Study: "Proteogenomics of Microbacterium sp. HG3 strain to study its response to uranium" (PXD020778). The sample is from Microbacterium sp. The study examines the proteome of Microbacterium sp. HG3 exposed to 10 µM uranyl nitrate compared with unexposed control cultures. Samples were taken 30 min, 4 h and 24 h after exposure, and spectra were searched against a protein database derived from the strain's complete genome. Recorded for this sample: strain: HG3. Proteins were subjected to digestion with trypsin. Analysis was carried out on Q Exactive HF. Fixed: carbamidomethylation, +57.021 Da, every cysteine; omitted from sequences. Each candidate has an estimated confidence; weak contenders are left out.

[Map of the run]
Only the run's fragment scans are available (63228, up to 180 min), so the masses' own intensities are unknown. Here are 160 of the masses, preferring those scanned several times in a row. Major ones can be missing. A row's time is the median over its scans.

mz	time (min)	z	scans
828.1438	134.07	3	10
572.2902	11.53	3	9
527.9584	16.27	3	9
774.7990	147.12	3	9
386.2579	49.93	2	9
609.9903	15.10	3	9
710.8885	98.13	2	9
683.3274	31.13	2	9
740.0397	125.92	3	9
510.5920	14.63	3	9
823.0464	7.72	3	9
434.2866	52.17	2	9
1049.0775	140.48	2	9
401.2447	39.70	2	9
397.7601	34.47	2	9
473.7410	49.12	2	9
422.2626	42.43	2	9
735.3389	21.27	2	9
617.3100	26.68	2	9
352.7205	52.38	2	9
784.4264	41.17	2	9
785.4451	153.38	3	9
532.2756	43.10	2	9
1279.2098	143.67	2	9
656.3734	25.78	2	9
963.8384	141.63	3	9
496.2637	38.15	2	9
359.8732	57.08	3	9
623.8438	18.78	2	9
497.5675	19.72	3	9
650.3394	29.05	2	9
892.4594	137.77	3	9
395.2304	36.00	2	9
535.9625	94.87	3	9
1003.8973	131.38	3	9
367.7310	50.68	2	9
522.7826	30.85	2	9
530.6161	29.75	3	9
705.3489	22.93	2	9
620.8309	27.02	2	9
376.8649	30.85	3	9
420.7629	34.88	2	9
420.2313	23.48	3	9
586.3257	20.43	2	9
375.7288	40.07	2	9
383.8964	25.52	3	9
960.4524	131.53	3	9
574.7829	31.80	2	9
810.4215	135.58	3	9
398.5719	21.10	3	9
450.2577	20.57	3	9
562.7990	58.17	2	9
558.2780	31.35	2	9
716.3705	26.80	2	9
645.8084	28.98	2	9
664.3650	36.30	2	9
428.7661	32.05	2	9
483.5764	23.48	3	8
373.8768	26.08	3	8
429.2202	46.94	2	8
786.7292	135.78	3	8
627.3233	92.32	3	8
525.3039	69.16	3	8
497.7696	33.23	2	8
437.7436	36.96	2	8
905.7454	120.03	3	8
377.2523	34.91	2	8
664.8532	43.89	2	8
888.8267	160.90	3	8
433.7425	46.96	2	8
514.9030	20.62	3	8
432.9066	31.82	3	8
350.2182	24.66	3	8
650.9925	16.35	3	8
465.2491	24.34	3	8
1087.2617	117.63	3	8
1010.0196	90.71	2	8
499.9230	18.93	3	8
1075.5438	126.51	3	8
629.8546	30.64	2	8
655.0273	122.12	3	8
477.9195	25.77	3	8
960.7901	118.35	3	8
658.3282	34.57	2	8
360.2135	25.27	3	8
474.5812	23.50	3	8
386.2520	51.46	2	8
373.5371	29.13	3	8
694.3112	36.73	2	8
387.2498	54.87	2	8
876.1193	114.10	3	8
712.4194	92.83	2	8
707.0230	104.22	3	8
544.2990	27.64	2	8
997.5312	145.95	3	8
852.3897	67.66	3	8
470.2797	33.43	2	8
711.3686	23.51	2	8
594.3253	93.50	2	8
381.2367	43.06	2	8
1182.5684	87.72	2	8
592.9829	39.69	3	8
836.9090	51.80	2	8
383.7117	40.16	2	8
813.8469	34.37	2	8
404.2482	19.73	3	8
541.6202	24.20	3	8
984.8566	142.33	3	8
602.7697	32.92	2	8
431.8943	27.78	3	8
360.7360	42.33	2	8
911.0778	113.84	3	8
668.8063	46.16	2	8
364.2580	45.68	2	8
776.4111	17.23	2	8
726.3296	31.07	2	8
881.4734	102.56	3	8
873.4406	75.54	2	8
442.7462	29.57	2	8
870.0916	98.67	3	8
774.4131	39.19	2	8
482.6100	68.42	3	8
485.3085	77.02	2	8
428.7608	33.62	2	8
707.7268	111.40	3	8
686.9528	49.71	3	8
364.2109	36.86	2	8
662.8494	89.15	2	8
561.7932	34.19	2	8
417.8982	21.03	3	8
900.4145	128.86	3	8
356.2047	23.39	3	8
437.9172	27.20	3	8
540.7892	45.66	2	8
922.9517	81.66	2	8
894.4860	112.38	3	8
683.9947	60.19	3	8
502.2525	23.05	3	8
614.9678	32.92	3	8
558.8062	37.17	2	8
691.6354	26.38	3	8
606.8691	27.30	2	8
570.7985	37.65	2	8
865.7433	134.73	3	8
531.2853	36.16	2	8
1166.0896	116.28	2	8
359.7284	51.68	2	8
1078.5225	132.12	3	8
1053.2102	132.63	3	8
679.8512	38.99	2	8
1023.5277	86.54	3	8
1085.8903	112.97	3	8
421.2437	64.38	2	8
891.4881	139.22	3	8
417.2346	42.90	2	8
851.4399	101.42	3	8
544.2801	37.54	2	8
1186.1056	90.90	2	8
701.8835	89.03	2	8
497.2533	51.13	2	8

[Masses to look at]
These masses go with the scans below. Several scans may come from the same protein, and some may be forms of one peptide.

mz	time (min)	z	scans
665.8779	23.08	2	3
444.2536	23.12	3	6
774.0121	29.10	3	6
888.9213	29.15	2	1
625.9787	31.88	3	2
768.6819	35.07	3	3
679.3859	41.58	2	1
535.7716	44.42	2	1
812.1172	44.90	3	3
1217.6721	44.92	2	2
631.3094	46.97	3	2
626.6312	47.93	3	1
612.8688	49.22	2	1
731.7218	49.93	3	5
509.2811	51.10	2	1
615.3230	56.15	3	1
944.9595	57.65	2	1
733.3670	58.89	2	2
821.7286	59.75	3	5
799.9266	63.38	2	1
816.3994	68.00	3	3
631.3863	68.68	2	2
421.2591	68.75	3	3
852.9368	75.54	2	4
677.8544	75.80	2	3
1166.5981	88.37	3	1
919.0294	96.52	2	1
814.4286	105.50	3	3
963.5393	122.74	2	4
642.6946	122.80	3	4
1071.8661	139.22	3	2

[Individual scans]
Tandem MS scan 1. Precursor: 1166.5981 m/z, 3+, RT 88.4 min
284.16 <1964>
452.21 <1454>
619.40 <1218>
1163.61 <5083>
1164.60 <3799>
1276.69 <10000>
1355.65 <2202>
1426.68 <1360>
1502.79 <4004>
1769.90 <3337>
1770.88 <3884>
Assigned peaks:
m/z 1276.69: b13
m/z 1163.61: b12
m/z 1502.79: b15
m/z 1769.90: y17
m/z 1355.65: y13
m/z 452.21: int PEPGA
m/z 1426.68: y14
m/z 619.40: b6
Best hit: LAALHLDGSDAVLPEPGAPVFAGDDEVGHLTSVAR picked at isotope +1 [0.60]

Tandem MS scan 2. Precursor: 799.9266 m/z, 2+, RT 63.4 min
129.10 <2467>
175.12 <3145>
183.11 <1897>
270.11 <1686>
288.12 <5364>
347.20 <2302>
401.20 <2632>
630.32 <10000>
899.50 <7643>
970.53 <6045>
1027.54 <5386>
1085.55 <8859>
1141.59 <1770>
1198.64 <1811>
Assigned peaks:
m/z 630.32: y6
m/z 1085.55: y11
m/z 899.50: y9
m/z 970.53: y10
m/z 288.12: int SEA
m/z 175.12: y1
m/z 401.20: b4
m/z 347.20: y3
m/z 183.11: b2-H2O
m/z 1198.64: y12
m/z 270.11: int SEA-H2O
Best hit: ISEALDAVGLPADTAR [0.90]

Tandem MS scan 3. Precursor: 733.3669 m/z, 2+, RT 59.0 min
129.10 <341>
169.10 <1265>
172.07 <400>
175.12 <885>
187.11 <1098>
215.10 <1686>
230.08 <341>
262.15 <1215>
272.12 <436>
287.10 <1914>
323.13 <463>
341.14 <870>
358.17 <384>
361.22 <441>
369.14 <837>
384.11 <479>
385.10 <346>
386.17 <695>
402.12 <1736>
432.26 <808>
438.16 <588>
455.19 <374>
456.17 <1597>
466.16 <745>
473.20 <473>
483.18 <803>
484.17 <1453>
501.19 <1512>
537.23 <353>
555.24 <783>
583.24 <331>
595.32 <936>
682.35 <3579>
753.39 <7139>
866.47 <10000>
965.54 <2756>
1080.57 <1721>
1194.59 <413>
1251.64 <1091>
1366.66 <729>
Assigned peaks:
m/z 866.47: y8
m/z 753.39: y7
m/z 682.35: y6
m/z 965.54: y9
m/z 287.10: int DGN
m/z 402.12: int DGND
m/z 1080.57: y10
m/z 215.10: b2
m/z 501.19: b5
m/z 484.17: b5-NH3
m/z 262.15: y2
m/z 187.11: a2
m/z 1251.64: y12
m/z 595.32: y5
m/z 175.12: y1
m/z 369.14: b4-NH3
m/z 432.26: y4
m/z 483.18: b5-H2O
m/z 1366.66: y13
m/z 386.17: b4
m/z 473.20: a5
m/z 361.22: y3
m/z 272.12: b3
m/z 172.07: int GN
m/z 358.17: a4
m/z 230.08: int ND
m/z 583.24: b6-NH3
Best hit: VDGNDVLASYAVSR [0.99]
Protein: 2-oxoisovalerate dehydrogenase subunit alpha (MLI01_03240, A0A4Y4B3I6, Microbacterium maritypicum)

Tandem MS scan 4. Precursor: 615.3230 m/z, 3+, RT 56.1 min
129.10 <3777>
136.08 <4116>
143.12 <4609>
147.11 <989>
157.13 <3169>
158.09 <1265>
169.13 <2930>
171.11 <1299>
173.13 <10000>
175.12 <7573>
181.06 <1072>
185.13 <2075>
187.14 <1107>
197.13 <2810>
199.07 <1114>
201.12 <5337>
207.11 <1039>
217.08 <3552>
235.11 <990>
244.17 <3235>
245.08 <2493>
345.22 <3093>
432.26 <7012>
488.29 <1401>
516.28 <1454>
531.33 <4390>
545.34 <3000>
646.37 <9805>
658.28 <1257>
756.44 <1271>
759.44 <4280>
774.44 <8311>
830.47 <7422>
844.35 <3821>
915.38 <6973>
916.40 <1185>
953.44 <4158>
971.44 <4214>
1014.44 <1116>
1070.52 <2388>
Assigned peaks:
m/z 774.44: y7
m/z 175.12: y1
m/z 432.26: y4
m/z 971.44: b9
m/z 953.44: b9-H2O
m/z 217.08: a2
m/z 345.22: y3
m/z 545.34: y5
m/z 245.08: b2
m/z 1070.52: b10
m/z 756.44: y7-H2O
m/z 158.09: y1-NH3
Best hit: DEGVRPDTTVQTLSGLR [0.90]

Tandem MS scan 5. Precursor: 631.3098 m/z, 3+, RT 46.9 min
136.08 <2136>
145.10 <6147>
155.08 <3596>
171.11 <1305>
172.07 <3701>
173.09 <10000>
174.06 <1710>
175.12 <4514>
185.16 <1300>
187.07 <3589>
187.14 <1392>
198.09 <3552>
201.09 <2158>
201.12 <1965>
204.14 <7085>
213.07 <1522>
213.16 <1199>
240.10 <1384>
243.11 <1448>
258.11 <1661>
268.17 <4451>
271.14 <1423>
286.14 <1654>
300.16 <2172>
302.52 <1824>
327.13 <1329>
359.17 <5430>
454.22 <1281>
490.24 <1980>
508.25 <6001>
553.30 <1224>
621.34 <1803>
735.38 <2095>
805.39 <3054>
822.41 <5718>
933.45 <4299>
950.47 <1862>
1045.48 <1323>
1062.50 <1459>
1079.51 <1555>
Assigned peaks:
m/z 173.09: b2
m/z 204.14: y2
m/z 145.10: a2
m/z 508.25: y4
m/z 822.41: y7
m/z 268.17: b3-H2O
m/z 933.45: y8-NH3
m/z 172.07: int GN
m/z 155.08: b2-H2O
m/z 187.07: int GE
m/z 805.39: y7-NH3
m/z 300.16: int IGE
m/z 201.09: int AE
m/z 735.38: y6
m/z 490.24: y4-H2O
m/z 950.47: y8
m/z 621.34: y5
m/z 258.11: int EQ
m/z 286.14: int GEV
m/z 1079.51: y9
m/z 243.11: int GNA
m/z 271.14: int VGN
m/z 240.10: int EQ-H2O
m/z 171.11: int IG
m/z 553.30: b6-H2O
Best hit: ATIGEVGNAEQSNINW(+3.99)GK [0.40]
Protein: 50S ribosomal protein L2 (rplB, A0ACD4B3S3, Microbacterium maritypicum), if the peptide is right

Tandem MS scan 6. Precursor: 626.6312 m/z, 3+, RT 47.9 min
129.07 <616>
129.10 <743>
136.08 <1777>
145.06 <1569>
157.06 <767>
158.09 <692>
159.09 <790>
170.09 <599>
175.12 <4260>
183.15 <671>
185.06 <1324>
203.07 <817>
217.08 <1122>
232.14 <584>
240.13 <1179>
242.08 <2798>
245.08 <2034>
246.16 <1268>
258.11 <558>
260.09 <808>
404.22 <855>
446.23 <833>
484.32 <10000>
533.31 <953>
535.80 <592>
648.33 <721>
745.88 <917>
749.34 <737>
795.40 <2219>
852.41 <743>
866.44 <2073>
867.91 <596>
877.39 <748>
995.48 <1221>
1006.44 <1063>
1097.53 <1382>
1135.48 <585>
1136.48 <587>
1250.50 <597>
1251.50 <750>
Assigned peaks:
m/z 484.32: y4
m/z 175.12: y1
m/z 242.08: b3-H2O
m/z 245.08: int DE
m/z 136.08: imm Y
m/z 145.06: b2
m/z 185.06: int SD-H2O
m/z 217.08: int DE-CO
m/z 203.07: int SD
m/z 260.09: b3
m/z 159.09: imm W
m/z 158.09: y1-NH3
m/z 129.07: int AG
m/z 258.11: int EQ
Best hit: GSDEEQYWAGRDPIVR [0.90]
Protein: 2-oxoisovalerate dehydrogenase subunit alpha (MLI01_03240, A0A4Y4B3I6, Microbacterium maritypicum)

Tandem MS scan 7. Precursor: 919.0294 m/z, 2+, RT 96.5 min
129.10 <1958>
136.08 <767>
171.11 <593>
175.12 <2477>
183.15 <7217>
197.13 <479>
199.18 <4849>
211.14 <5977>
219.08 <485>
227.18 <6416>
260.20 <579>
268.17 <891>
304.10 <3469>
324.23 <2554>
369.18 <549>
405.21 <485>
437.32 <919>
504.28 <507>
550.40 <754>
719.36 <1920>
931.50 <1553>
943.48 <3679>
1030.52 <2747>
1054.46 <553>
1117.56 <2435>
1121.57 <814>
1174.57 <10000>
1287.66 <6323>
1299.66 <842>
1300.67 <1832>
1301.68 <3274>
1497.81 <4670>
Assigned peaks:
m/z 1174.57: y11
m/z 183.15: int LP-CO
m/z 227.18: b2
m/z 1287.66: y12
m/z 211.14: int LP
m/z 199.18: a2
m/z 1497.81: y14
m/z 943.48: y8
m/z 1030.52: y9
m/z 324.23: int ILP
m/z 175.12: y1
m/z 1117.56: y10
m/z 437.32: b4
m/z 550.40: b5
m/z 171.11: int LG
m/z 405.21: y3
Best hit: LILPILGSSPEQAITER [0.99]

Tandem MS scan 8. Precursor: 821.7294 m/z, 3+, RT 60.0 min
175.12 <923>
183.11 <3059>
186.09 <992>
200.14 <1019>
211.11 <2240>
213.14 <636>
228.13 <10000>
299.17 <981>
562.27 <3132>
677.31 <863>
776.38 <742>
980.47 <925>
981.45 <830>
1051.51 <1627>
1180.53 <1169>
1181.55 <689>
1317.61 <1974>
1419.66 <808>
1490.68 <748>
Assigned peaks:
m/z 228.13: b2
m/z 562.27: y4
m/z 211.11: b2-NH3
m/z 1317.61: y11
m/z 1051.51: y9
m/z 1180.53: y10
m/z 200.14: a2
m/z 186.09: int NA
m/z 299.17: b3
m/z 980.47: y8
m/z 175.12: y1
m/z 677.31: y5
m/z 776.38: y6
Best hit: INAGGTTVLM(+15.99)ATHEAGFVDQMQR [0.90]
Protein: Cell division ATP-binding protein FtsE (ftsE, A0A4Y4B7T2, Microbacterium maritypicum)

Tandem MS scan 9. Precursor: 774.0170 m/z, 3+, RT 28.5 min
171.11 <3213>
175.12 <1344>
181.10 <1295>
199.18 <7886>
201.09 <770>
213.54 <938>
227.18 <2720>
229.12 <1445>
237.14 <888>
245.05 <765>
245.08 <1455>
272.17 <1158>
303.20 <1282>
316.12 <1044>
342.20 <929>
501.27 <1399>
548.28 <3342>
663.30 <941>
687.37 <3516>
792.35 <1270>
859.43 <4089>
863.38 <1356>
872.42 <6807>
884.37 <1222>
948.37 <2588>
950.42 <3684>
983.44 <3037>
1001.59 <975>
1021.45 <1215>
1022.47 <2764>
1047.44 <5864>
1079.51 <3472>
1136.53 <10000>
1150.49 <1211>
Assigned peaks:
m/z 1136.53: y11
m/z 1047.44: b9
m/z 859.43: y8
m/z 687.37: y6
m/z 1079.51: y10
m/z 983.44: b9-CH4SO
m/z 1022.47: y9
m/z 948.37: b8
m/z 245.08: int DE
m/z 229.12: int EV
m/z 175.12: y1
m/z 884.37: b8-CH4SO
m/z 272.17: y2
m/z 237.14: int VH
Best hit: DGEM(+15.99)VRDEVHGGYGDTSNIPR [0.90]
Protein: Cell division ATP-binding protein FtsE (ftsE, A0A4Y4B7T2, Microbacterium maritypicum)

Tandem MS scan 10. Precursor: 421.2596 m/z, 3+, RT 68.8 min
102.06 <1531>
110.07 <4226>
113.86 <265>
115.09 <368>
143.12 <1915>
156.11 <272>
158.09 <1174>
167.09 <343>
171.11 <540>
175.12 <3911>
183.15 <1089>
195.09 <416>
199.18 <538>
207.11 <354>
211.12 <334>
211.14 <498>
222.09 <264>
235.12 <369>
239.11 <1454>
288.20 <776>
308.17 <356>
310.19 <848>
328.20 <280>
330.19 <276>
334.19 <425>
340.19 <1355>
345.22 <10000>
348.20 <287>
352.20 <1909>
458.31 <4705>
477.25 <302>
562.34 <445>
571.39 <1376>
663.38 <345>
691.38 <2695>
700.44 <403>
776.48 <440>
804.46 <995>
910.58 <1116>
Assigned peaks:
m/z 345.22: y3
m/z 458.31: y4
m/z 110.07: imm H
m/z 175.12: y1
m/z 691.38: b6
m/z 143.12: int LG-CO
m/z 352.20: b3
m/z 102.06: imm E
m/z 239.11: int TH
m/z 571.39: y5
m/z 340.19: int PLE
m/z 158.09: y1-NH3
m/z 910.58: y8
m/z 183.15: int PL-CO
m/z 804.46: b7
m/z 288.20: y2
m/z 171.11: int LG
m/z 211.14: int PL
m/z 562.34: b5
m/z 334.19: b3-H2O
m/z 700.44: y6
m/z 235.12: int HP
m/z 211.12: int TH-CO
m/z 477.25: int HPLE
m/z 328.20: y3-NH3
Best hit: LTHPLELLGIR [0.99]

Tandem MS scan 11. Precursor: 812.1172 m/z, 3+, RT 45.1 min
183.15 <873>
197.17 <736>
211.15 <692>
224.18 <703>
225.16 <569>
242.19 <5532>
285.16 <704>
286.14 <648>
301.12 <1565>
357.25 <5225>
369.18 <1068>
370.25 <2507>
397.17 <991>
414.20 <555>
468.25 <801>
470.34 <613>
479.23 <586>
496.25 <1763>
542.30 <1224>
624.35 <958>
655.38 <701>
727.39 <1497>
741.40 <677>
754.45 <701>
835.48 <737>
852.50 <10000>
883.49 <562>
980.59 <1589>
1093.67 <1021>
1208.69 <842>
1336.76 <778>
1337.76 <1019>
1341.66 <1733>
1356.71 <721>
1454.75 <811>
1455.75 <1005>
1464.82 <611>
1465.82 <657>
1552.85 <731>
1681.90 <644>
Assigned peaks:
m/z 852.50: y8
m/z 242.19: b2
m/z 357.25: y3
m/z 370.25: b3
m/z 1341.66: b14
m/z 980.59: y9
m/z 301.12: int QGD
m/z 542.30: b5
m/z 1093.67: y10
m/z 1337.76: y13 M+1
m/z 1455.75: b15 M+1
m/z 183.15: int LP-CO
m/z 1208.69: y11
m/z 1454.75: b15
m/z 1336.76: y13
m/z 835.48: y8-NH3
m/z 224.18: b2-H2O
m/z 754.45: b7
m/z 655.38: b6
m/z 211.15: int LP
m/z 1465.82: y15 M+1
m/z 286.14: int GDI
m/z 470.34: y4
m/z 1464.82: y15
m/z 225.16: b2-NH3
m/z 883.49: b8
m/z 414.20: int QGDI
Best hit: LKQGDIVESGAGADIKPGNNLPLK [0.99]
Protein: 50S ribosomal protein L2 (rplB, A0ACD4B3S3, Microbacterium maritypicum)

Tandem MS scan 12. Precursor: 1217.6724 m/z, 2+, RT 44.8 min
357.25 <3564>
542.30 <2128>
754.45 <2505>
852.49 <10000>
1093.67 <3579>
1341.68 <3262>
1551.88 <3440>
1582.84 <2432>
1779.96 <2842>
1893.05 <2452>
Same neutral mass as scan 11, at another charge and at about the same time. Shared peaks include that scan's b5, b7, b14, y3, y8 and y10.
Assigned peaks:
m/z 852.49: y8
m/z 1093.67: y10
m/z 357.25: y3
m/z 1551.88: y16
m/z 1341.68: b14
m/z 1779.96: y18
m/z 754.45: b7
m/z 1893.05: y19
m/z 1582.84: b16
m/z 542.30: b5
Best hit: LKQGDIVESGAGADIKPGNNLPLK [0.90]
Protein: 50S ribosomal protein L2 (rplB, A0ACD4B3S3, Microbacterium maritypicum)

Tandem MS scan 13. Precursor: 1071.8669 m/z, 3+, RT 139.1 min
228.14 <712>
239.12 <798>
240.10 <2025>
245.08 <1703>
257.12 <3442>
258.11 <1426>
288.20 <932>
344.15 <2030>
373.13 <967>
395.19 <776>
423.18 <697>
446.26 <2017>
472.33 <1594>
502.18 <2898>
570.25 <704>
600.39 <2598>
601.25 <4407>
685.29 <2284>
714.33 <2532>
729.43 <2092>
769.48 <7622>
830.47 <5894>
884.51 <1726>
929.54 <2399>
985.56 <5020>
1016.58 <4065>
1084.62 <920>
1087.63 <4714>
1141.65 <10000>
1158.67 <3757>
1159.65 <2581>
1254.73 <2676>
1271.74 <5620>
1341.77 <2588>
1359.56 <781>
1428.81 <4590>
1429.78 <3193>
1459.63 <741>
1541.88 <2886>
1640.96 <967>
Assigned peaks:
m/z 830.47: y8
m/z 1271.74: y13
m/z 1087.63: y11
m/z 1016.58: y10
m/z 1158.67: y12
m/z 1254.73: y13-NH3
m/z 600.39: y6
m/z 929.54: y9
m/z 685.29: b6
m/z 729.43: y7
m/z 240.10: int EGA-H2O
m/z 472.33: y4
m/z 258.11: int EGA
m/z 288.20: y2
m/z 1359.56: b12
m/z 395.19: a4
m/z 570.25: b5
m/z 423.18: b4
Best hit: TTGYFDPDEFDAVQQQVLAASVTEGAALLR picked at isotope +1 [0.85]
Protein: GMP synthase (F6W70_02550, A0AAD3ZZD3, Microbacterium maritypicum)

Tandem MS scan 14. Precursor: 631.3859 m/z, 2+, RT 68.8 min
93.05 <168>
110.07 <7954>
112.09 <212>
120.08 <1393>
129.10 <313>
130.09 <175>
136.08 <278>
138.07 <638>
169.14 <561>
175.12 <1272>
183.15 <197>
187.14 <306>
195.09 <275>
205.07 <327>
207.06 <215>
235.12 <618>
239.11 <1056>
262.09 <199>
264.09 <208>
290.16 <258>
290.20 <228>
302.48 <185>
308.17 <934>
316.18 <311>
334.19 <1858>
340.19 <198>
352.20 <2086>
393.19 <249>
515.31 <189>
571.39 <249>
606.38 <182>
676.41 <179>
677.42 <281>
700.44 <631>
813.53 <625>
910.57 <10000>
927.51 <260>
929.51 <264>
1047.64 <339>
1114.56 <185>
Same neutral mass as scan 10, in a different charge state and at about the same time. Recurring here: that scan's b3, y1, y5, y6 and y8.
Assigned peaks:
m/z 910.57: y8
m/z 110.07: imm H
m/z 352.20: b3
m/z 334.19: b3-H2O
m/z 175.12: y1
m/z 239.11: int TH
m/z 700.44: y6
m/z 813.53: y7
m/z 235.12: int HP
m/z 1047.64: y9
m/z 187.14: a2
m/z 571.39: y5
m/z 112.09: imm R-NH3
m/z 340.19: int PLE
m/z 515.31: y9-H2O²⁺
Best hit: LTHPLELLGIR [0.99]

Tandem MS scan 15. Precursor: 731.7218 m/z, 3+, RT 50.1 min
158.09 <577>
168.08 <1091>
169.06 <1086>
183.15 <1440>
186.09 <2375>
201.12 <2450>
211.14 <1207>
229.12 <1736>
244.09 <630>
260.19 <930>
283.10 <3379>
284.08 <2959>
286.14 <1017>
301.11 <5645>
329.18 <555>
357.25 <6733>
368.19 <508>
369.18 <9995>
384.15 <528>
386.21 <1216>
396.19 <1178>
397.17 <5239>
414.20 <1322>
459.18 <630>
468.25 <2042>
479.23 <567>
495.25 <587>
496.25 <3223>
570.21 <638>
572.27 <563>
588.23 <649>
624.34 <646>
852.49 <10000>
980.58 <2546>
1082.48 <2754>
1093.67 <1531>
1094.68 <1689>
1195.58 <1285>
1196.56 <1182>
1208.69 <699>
Relative to scan 11, this peptide measures about 241.19 Da lighter. Recurring here: that scan's y3, y8, y9, y10 and y11. Shifted by that mass: that scan's b5 to 301.11 (b3 here), b6 to 414.20 (b4 here).
Assigned peaks:
m/z 852.49: y8
m/z 357.25: y3
m/z 301.11: b3
m/z 397.17: b4-NH3
m/z 283.10: b3-H2O
m/z 284.08: b3-NH3
m/z 1082.48: b12-H2O
m/z 980.58: y9
m/z 201.12: int DI-CO
m/z 186.09: b2
m/z 229.12: int DI
m/z 1094.68: y10 M+1
m/z 1093.67: y10
m/z 183.15: int LP-CO
m/z 414.20: b4
m/z 386.21: a4
m/z 211.14: int LP
m/z 396.19: b4-H2O
m/z 168.08: b2-H2O
m/z 169.06: b2-NH3
m/z 260.19: y2
m/z 1208.69: y11
m/z 244.09: int GAD
m/z 495.25: b5-H2O
m/z 158.09: a2
Best hit: QGDIVESGAGADIKPGNNLPLK [0.90]
Protein: 50S ribosomal protein L2 (rplB, A0ACD4B3S3, Microbacterium maritypicum)

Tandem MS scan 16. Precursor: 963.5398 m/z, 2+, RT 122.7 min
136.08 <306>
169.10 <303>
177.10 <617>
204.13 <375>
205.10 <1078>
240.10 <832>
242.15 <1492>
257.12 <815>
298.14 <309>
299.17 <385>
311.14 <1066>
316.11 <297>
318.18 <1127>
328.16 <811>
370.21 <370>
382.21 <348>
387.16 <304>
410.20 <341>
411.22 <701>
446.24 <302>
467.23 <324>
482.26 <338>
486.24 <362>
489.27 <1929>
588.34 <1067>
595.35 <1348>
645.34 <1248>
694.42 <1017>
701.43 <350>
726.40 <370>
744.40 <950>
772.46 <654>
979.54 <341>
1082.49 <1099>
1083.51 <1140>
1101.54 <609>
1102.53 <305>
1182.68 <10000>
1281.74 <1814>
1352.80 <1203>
Assigned peaks:
m/z 1182.68: y12
m/z 489.27: y5
m/z 1281.74: y13
m/z 242.15: int IQ
m/z 595.35: int PEALAL
m/z 645.34: b6
m/z 318.18: b3
m/z 205.10: b2
m/z 588.34: y6
m/z 744.40: b7
m/z 257.12: int QQ
m/z 328.16: int QQA
m/z 411.22: int PEAL
m/z 772.46: y8
m/z 177.10: a2
m/z 299.17: int QAV
m/z 204.13: y2
m/z 370.21: int IQQ
m/z 726.40: b7-H2O
m/z 701.43: y7
m/z 482.26: int PEALA
m/z 298.14: int PEA
m/z 446.24: b4
Best hit: GFIQQAVPEALALVGLDGK [0.99]
Protein: Cell division ATP-binding protein FtsE (ftsE, A0A4Y4B7T2, Microbacterium maritypicum)

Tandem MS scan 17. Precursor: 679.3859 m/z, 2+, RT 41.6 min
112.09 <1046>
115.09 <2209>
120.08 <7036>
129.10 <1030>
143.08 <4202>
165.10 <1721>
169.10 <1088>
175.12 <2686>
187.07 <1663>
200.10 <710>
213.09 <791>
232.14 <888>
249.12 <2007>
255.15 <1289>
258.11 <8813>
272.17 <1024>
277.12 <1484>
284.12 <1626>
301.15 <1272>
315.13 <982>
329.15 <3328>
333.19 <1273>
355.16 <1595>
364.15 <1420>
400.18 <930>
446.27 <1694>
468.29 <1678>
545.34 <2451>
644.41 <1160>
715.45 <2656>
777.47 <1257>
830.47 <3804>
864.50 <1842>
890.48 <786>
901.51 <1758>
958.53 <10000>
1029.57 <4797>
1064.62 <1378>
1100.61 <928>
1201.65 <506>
Assigned peaks:
m/z 120.08: imm F
m/z 175.12: y1
m/z 249.12: a2
m/z 864.50: y8-NH3
m/z 468.29: y4
m/z 277.12: b2
m/z 364.15: b3
m/z 1064.62: y10-NH3
m/z 255.15: y2-NH3
m/z 777.47: y7-NH3
m/z 112.09: imm R-NH3
m/z 272.17: y2
m/z 890.48: b8
Best hit: FESLSGLRPVPR [0.90]
Likely co-fragmented peptide: AADAAGADAVVLTGR, charge 2, m/z 679.36; its peaks: b2 143.08, y2 232.14, b3 258.11, b4 329.15, y3 333.19, b5 400.18, y4 446.27, y5 545.34, y6 644.41, y7 715.45, y8 830.47, y9 901.51, y10 958.53, y11 1029.57, y12 1100.61

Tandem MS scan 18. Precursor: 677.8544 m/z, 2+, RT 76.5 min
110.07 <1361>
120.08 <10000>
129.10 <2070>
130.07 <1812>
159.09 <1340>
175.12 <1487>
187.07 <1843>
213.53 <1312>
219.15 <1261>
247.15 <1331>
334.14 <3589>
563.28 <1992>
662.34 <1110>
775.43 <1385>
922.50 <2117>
Assigned peaks:
m/z 120.08: imm F
m/z 334.14: b3
m/z 922.50: y10
m/z 129.10: y1-H2O
m/z 563.28: y7
m/z 187.07: b2
m/z 775.43: y9
m/z 247.15: int FV
m/z 219.15: int FV-CO
m/z 662.34: y8
Best hit: GEFVFLVGASGSGK [0.90]
Protein: Cell division ATP-binding protein FtsE (ftsE, A0A4Y4B7T2, Microbacterium maritypicum)

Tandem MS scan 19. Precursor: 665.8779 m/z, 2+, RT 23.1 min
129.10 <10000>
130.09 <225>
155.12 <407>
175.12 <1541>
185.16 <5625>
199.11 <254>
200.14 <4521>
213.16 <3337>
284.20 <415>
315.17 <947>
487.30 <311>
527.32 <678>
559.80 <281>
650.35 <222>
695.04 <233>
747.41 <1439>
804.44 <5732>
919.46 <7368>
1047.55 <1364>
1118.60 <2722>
Assigned peaks:
m/z 919.46: y8
m/z 804.44: y7
m/z 185.16: a2
m/z 200.14: int AK
m/z 213.16: b2
m/z 1118.60: y10
m/z 175.12: y1
m/z 747.41: y6
m/z 1047.55: y9
m/z 315.17: int AKD
m/z 527.32: b5
m/z 284.20: b3
m/z 559.80: y10²⁺
Best hit: LVAKDGPYAQLR [0.99]
Protein: 50S ribosomal protein L2 (rplB, A0ACD4B3S3, Microbacterium maritypicum)

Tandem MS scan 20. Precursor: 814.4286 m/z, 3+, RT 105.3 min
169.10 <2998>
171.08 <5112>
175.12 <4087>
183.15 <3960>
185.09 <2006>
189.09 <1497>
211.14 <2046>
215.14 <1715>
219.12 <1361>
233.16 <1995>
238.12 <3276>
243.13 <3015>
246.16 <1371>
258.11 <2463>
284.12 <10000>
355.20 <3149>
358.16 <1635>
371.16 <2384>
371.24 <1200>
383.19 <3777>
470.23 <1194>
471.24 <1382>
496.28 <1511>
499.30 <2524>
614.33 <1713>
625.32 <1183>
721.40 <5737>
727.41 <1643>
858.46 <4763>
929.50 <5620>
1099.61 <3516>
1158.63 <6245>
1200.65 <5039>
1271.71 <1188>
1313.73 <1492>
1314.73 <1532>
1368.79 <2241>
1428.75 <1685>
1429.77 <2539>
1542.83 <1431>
Assigned peaks:
m/z 284.12: int PAD
m/z 721.40: y7
m/z 929.50: y9
m/z 171.08: b2-H2O
m/z 1200.65: y12
m/z 858.46: y8
m/z 175.12: y1
m/z 383.19: int PADV
m/z 1099.61: y11
m/z 258.11: b3-H2O
m/z 371.16: int SPAD
m/z 1428.75: y14
m/z 358.16: int ELD
m/z 1314.73: y13 M+1
m/z 496.28: int PADVL
m/z 189.09: b2
m/z 1313.73: y13
m/z 471.24: int LELD
m/z 246.16: y2
m/z 625.32: int PADVLE
Best hit: TSSPADVLELDITGIAHGGTFIAR [0.90]

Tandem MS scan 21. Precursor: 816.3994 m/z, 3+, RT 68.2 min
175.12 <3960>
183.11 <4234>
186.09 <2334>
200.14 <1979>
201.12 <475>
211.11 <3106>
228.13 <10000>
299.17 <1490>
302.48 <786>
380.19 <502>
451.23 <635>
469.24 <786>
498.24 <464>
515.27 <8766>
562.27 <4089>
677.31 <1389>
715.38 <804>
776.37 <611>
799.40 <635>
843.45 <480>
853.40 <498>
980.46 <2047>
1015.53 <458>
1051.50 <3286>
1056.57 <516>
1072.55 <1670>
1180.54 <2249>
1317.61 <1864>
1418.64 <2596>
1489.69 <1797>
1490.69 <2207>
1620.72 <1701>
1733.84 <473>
Compared with scan 8, this peptide measures about 15.99 Da lighter. The peaks in common include scan 8's y1, y4, y5, y6, y8, y9, y10 and y11.
Assigned peaks:
m/z 228.13: b2
m/z 183.11: int TV-H2O
m/z 562.27: y4
m/z 175.12: y1
m/z 1051.50: y9
m/z 211.11: b2-NH3
m/z 1418.64: y12
m/z 186.09: int NA
m/z 1180.54: y10
m/z 1490.69: y13 M+1
m/z 980.46: y8
m/z 200.14: a2
m/z 1317.61: y11
m/z 1489.69: y13
m/z 1620.72: y14
m/z 299.17: b3
m/z 677.31: y5
m/z 776.37: y6
m/z 201.12: int TV
m/z 1733.84: y15
Best hit: INAGGTTVLMATHEAGFVDQMQR [0.99]
Protein: Cell division ATP-binding protein FtsE (ftsE, A0A4Y4B7T2, Microbacterium maritypicum)

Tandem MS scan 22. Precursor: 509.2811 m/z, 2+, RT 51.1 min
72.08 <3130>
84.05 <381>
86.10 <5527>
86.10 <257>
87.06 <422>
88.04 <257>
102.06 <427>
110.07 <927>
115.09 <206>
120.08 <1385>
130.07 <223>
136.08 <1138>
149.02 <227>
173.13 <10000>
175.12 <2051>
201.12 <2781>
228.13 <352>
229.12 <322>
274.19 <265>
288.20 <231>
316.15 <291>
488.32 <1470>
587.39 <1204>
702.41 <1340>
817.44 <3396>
Assigned peaks:
m/z 173.13: a2
m/z 86.10: imm L/I
m/z 817.44: y7
m/z 72.08: imm V
m/z 201.12: b2
m/z 175.12: y1
m/z 488.32: y4
m/z 702.41: y6
m/z 587.39: y5
m/z 229.12: int LD
m/z 316.15: b3
m/z 88.04: imm D
m/z 288.20: y2
Best hit: SLDDVTVLR [0.99]

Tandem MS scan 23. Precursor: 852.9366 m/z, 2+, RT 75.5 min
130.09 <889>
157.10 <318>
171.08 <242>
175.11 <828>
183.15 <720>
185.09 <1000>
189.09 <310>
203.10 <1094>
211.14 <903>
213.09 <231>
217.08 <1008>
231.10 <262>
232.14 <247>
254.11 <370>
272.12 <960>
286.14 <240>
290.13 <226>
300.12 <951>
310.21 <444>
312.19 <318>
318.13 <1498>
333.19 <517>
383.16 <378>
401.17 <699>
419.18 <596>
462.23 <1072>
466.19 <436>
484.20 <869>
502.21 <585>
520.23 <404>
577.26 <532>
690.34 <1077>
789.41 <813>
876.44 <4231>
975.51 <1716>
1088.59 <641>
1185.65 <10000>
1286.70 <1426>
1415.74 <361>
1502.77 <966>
Assigned peaks:
m/z 1185.65: y11
m/z 876.44: y8
m/z 975.51: y9
m/z 318.13: int TSE
m/z 1286.70: y12
m/z 203.10: b2
m/z 690.34: y6
m/z 462.23: y4
m/z 217.08: int SE
m/z 185.09: b2-H2O
m/z 1502.77: y14
m/z 272.12: b3-H2O
m/z 300.12: int TSE-H2O
m/z 211.14: int PL
m/z 175.11: a2
m/z 789.41: y7
m/z 183.15: int PL-CO
m/z 401.17: b4-H2O
m/z 1088.59: y10
m/z 419.18: b4
m/z 502.21: b5-H2O
m/z 577.26: y5
m/z 333.19: y3
m/z 310.21: int PLV
m/z 520.23: b5
m/z 1415.74: y13
m/z 312.19: int TPL
m/z 189.09: int TS
m/z 231.10: int ET
m/z 232.14: y2
m/z 171.08: int TS-H2O
m/z 213.09: int ET-H2O
m/z 290.13: b3
Best hit: TTSETPLVSVLDETGR [0.99]
Protein: 2-oxoisovalerate dehydrogenase subunit alpha (MLI01_03240, A0A4Y4B3I6, Microbacterium maritypicum)

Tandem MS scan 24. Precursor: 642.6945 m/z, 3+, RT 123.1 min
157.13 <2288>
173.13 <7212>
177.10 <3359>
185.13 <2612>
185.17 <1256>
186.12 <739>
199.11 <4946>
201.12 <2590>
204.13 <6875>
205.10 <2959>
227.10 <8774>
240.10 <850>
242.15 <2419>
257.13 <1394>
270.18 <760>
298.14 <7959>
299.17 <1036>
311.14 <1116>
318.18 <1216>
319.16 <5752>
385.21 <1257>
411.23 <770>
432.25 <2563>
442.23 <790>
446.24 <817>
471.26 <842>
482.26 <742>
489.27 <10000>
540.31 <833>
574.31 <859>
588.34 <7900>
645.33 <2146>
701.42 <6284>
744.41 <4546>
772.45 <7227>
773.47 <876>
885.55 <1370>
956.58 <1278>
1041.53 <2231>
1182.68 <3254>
Same neutral mass as scan 16, in a different charge state and at about the same time. The peaks in common include that scan's b6, b7, y2, y5, y6, y7, y8 and y12.
Assigned peaks:
m/z 489.27: y5
m/z 227.10: int PE
m/z 298.14: int PEA
m/z 588.34: y6
m/z 772.45: y8
m/z 204.13: y2
m/z 701.42: y7
m/z 319.16: y3
m/z 199.11: int PE-CO
m/z 744.41: b7
m/z 177.10: a2
m/z 1182.68: y12
m/z 205.10: b2
m/z 185.13: int AL
m/z 432.25: y4
m/z 242.15: int IQ
m/z 157.13: int AL-CO
m/z 1041.53: b10
m/z 645.33: b6
m/z 257.13: int QQ
m/z 885.55: y9
m/z 956.58: y10
m/z 385.21: int EALA
m/z 318.18: b3
m/z 299.17: int QAV
m/z 574.31: b5
m/z 471.26: y5-H2O
m/z 446.24: b4
m/z 411.23: int PEAL
m/z 270.18: int LVG
m/z 482.26: int PEALA
m/z 186.12: y2-H2O
Best hit: GFIQQAVPEALALVGLDGK [0.99]
Protein: Cell division ATP-binding protein FtsE (ftsE, A0A4Y4B7T2, Microbacterium maritypicum)

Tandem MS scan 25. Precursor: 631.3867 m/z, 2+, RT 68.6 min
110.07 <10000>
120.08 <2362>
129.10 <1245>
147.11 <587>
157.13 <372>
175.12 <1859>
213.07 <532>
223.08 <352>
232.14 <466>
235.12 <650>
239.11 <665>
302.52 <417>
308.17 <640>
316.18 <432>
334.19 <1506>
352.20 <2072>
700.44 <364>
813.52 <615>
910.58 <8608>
Same precursor as scan 14 and at about the same time. Shared peaks include scan 14's b3, y1, y6, y7 and y8.
Assigned peaks:
m/z 110.07: imm H
m/z 910.58: y8
m/z 352.20: b3
m/z 175.12: y1
m/z 334.19: b3-H2O
m/z 239.11: int TH
m/z 235.12: int HP
m/z 813.52: y7
m/z 700.44: y6
Best hit: LTHPLELLGIR [0.90]

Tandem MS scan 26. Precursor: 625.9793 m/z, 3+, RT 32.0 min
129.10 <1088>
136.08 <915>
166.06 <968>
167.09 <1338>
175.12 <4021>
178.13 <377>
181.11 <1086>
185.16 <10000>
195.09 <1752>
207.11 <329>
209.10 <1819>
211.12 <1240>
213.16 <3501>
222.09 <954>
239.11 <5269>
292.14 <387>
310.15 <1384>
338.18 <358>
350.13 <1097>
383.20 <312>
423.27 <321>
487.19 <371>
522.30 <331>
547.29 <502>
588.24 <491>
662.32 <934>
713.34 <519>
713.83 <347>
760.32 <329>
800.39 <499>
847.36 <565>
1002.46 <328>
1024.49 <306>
Assigned peaks:
m/z 185.16: a2
m/z 239.11: int TH
m/z 175.12: y1
m/z 213.16: b2
m/z 209.10: int HA
m/z 310.15: int THA
m/z 211.12: int TH-CO
m/z 350.13: int AYD
m/z 181.11: int HA-CO
m/z 662.32: y5
m/z 136.08: imm Y
m/z 847.36: y7-NH3
m/z 713.34: y12²⁺
m/z 547.29: y4
m/z 800.39: b7
m/z 292.14: int THA-H2O
m/z 487.19: int HAYD
m/z 338.18: int VTH
m/z 522.30: b5
m/z 760.32: y6-NH3
Best hit: LVTHAYDVLSDDESRR [0.90]

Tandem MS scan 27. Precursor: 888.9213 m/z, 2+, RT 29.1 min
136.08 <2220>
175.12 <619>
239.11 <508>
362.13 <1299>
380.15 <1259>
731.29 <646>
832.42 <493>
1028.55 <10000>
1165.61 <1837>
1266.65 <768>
Assigned peaks:
m/z 1028.55: y9
m/z 136.08: imm Y
m/z 1165.61: y10
m/z 362.13: b3-H2O
m/z 380.15: b3
m/z 1266.65: y11
m/z 731.29: b6-H2O
m/z 175.12: y1
m/z 239.11: int TH
m/z 832.42: y7
Best hit: DTYMTHPVSNQLSQR [0.90]

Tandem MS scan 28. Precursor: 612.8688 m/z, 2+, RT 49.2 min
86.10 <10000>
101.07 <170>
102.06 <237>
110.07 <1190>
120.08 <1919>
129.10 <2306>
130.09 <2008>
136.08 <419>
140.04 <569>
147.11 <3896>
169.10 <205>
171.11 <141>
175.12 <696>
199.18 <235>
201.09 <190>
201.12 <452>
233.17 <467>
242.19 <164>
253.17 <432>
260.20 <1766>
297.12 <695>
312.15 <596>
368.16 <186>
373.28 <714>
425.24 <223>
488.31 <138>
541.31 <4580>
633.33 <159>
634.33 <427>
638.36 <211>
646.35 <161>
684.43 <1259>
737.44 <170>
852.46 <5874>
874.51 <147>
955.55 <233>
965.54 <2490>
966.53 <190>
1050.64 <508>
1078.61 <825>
Assigned peaks:
m/z 86.10: imm L/I
m/z 852.46: b8
m/z 541.31: b5
m/z 147.11: y1
m/z 965.54: b9
m/z 129.10: y1-H2O
m/z 130.09: y1-NH3
m/z 260.20: y2
m/z 684.43: y6
m/z 373.28: y3
m/z 312.15: int VDP
m/z 253.17: b2-NH3
m/z 955.55: y9
m/z 638.36: b6
m/z 737.44: b7
m/z 242.19: y2-H2O
m/z 488.31: y4
Best hit: IRGVDPVDIIK [0.99]
Protein: 2-oxoisovalerate dehydrogenase subunit alpha (MLI01_03240, A0A4Y4B3I6, Microbacterium maritypicum)

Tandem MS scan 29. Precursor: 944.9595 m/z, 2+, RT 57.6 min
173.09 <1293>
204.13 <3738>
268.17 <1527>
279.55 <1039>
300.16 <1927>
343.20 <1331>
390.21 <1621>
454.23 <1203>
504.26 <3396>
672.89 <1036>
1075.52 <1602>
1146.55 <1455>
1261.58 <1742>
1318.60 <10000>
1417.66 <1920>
Assigned peaks:
m/z 1318.60: y12
m/z 204.13: y2
m/z 504.26: y4
m/z 300.16: int IGE
m/z 1417.66: y13
m/z 1261.58: y11
m/z 390.21: y3
m/z 1075.52: y9
m/z 268.17: b3-H2O
m/z 1146.55: y10
m/z 343.20: b4
m/z 173.09: b2
m/z 454.23: b5-H2O
Best hit: ATIGEVGN(+0.98)AEQSNINWGK [0.95]
Protein: 50S ribosomal protein L2 (rplB, A0ACD4B3S3, Microbacterium maritypicum)

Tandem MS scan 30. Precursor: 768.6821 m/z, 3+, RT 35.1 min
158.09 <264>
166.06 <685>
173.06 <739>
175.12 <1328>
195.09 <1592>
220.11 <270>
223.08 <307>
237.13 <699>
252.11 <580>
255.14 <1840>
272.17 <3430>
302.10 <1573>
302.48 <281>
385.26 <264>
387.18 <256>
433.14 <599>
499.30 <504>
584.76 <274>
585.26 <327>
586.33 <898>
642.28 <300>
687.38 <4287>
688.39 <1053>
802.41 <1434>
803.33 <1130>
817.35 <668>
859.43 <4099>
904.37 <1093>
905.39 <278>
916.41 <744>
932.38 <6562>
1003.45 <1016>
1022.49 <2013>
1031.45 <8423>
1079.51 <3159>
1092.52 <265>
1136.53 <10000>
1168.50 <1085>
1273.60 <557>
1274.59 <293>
Compared with scan 9, the neutral mass is about 16.00 Da lighter. The peaks in common include that scan's y1, y2, y6, y8, y9, y10 and y11. Shifted by that mass: scan 9's b8 to 932.38, b9 to 1031.45.
Assigned peaks:
m/z 1136.53: y11
m/z 1031.45: b9
m/z 932.38: b8
m/z 687.38: y6
m/z 859.43: y8
m/z 272.17: y2
m/z 1079.51: y10
m/z 1022.49: y9
m/z 255.14: y2-NH3
m/z 195.09: int HG
m/z 302.10: b3
m/z 802.41: y7
m/z 175.12: y1
m/z 803.33: b7
m/z 1168.50: b10
m/z 1003.45: a9
m/z 586.33: y5
m/z 173.06: b2
m/z 237.13: int VH
m/z 433.14: b4
m/z 252.11: int HGG
m/z 499.30: y4
m/z 585.26: b10²⁺ M+1
m/z 584.76: b10²⁺
m/z 385.26: y3
m/z 158.09: y1-NH3
Best hit: DGEMVRDEVHGGYGDTSNIPR [0.99]
Protein: Cell division ATP-binding protein FtsE (ftsE, A0A4Y4B7T2, Microbacterium maritypicum)

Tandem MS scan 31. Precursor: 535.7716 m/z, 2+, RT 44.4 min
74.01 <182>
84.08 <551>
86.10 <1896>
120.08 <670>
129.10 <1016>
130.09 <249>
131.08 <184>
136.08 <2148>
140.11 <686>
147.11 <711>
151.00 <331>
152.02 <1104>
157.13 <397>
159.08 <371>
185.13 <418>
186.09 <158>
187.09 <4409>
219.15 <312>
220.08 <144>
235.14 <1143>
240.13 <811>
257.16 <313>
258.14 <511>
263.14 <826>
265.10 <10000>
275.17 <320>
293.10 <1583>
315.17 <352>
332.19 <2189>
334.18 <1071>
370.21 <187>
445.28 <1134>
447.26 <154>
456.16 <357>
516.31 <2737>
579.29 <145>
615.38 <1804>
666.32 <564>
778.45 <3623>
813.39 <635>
Assigned peaks:
m/z 129.10: y1-H2O
m/z 240.13: b3-H2O
m/z 147.11: y1
m/z 120.08: imm F
m/z 813.39: y7
m/z 666.32: y6
m/z 84.08: imm K-NH3
m/z 258.14: b3
m/z 159.08: b2
m/z 130.09: y1-NH3
m/z 131.08: a2
m/z 579.29: y5
Best hit: ASVFSFNGNK [0.90]

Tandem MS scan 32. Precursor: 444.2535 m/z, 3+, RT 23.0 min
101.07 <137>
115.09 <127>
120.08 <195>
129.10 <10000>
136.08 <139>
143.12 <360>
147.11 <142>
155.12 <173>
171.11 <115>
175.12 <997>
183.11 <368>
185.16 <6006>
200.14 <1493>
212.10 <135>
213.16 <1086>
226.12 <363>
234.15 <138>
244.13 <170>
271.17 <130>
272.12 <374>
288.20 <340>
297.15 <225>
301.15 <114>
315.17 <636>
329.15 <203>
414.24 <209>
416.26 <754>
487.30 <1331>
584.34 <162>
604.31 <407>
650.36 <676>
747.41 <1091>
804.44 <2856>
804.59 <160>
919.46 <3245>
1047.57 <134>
Same neutral mass as scan 19, in a different charge state and at about the same time. Shared peaks include that scan's b2, y1, y6, y7, y8 and y9.
Assigned peaks:
m/z 185.16: a2
m/z 919.46: y8
m/z 804.44: y7
m/z 200.14: int AK
m/z 487.30: y4
m/z 747.41: y6
m/z 213.16: b2
m/z 175.12: y1
m/z 416.26: y3
m/z 650.36: y5
m/z 315.17: int AKD
m/z 143.12: int VA-CO
m/z 288.20: y2
m/z 414.24: int VAKD
m/z 244.13: int KD
m/z 584.34: b6
m/z 136.08: imm Y
m/z 101.07: imm Q
m/z 1047.57: y9
m/z 271.17: y2-NH3
m/z 171.11: int VA
m/z 301.15: int KDG
Best hit: LVAKDGPYAQLR [0.99]
Protein: 50S ribosomal protein L2 (rplB, A0ACD4B3S3, Microbacterium maritypicum)

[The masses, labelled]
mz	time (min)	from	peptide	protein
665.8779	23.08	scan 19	LVAKDGPYAQLR	rplB
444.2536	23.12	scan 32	LVAKDGPYAQLR	rplB
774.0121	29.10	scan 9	DGEM(+15.99)VRDEVHGGYGDTSNIPR	ftsE
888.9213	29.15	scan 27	DTYMTHPVSNQLSQR	-
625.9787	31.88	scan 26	LVTHAYDVLSDDESRR	-
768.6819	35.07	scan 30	DGEMVRDEVHGGYGDTSNIPR	ftsE
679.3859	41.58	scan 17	FESLSGLRPVPR	-
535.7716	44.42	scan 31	ASVFSFNGNK	-
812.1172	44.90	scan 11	LKQGDIVESGAGADIKPGNNLPLK	rplB
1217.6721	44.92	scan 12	LKQGDIVESGAGADIKPGNNLPLK	rplB
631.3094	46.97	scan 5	ATIGEVGNAEQSNINW(+3.99)GK (only a guess)	rplB, if the peptide is right
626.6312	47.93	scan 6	GSDEEQYWAGRDPIVR	2-oxoisovalerate dehydrogenase subunit alpha (A0A4Y4B3I6)
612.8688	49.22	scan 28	IRGVDPVDIIK	2-oxoisovalerate dehydrogenase subunit alpha (A0A4Y4B3I6)
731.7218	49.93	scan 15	QGDIVESGAGADIKPGNNLPLK	rplB
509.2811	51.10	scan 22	SLDDVTVLR	-
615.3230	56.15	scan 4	DEGVRPDTTVQTLSGLR	-
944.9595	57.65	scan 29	ATIGEVGN(+0.98)AEQSNINWGK	rplB
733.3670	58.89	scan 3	VDGNDVLASYAVSR	2-oxoisovalerate dehydrogenase subunit alpha (A0A4Y4B3I6)
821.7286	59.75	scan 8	INAGGTTVLM(+15.99)ATHEAGFVDQMQR	ftsE
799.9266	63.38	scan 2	ISEALDAVGLPADTAR	-
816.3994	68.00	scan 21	INAGGTTVLMATHEAGFVDQMQR	ftsE
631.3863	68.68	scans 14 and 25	LTHPLELLGIR	-
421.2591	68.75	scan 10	LTHPLELLGIR	-
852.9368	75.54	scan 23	TTSETPLVSVLDETGR	2-oxoisovalerate dehydrogenase subunit alpha (A0A4Y4B3I6)
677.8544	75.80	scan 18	GEFVFLVGASGSGK	ftsE
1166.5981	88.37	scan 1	LAALHLDGSDAVLPEPGAPVFAGDDEVGHLTSVAR picked at isotope +1 (uncertain)	-
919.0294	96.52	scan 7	LILPILGSSPEQAITER	-
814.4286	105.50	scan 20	TSSPADVLELDITGIAHGGTFIAR	-
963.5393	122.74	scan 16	GFIQQAVPEALALVGLDGK	ftsE
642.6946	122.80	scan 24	GFIQQAVPEALALVGLDGK	ftsE
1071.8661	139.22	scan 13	TTGYFDPDEFDAVQQQVLAASVTEGAALLR picked at isotope +1	GMP synthase (A0AAD3ZZD3)

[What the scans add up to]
- Scans 3, 6, 23 and 28: 4 peptides of 2-oxoisovalerate dehydrogenase subunit alpha (MLI01_03240, A0A4Y4B3I6, Microbacterium maritypicum). These scans cover residues 2-17, 103-113, 236-249 and 285-300 of its 375 residues.
- Scans 8, 9, 16, 18, 21, 24 and 30: 4 peptides of Cell division ATP-binding protein FtsE (ftsE, A0A4Y4B7T2, Microbacterium maritypicum). These scans cover residues 29-42, 113-131, 184-206 and 213-233 of its 364 residues.
- Scans 11, 12, 15, 19, 29 and 32: 4 peptides of 50S ribosomal protein L2 (rplB, A0ACD4B3S3, Microbacterium maritypicum). These scans cover residues 111-134, 165-176 and 191-208 of its 279 residues. Scan 5 may belong here too.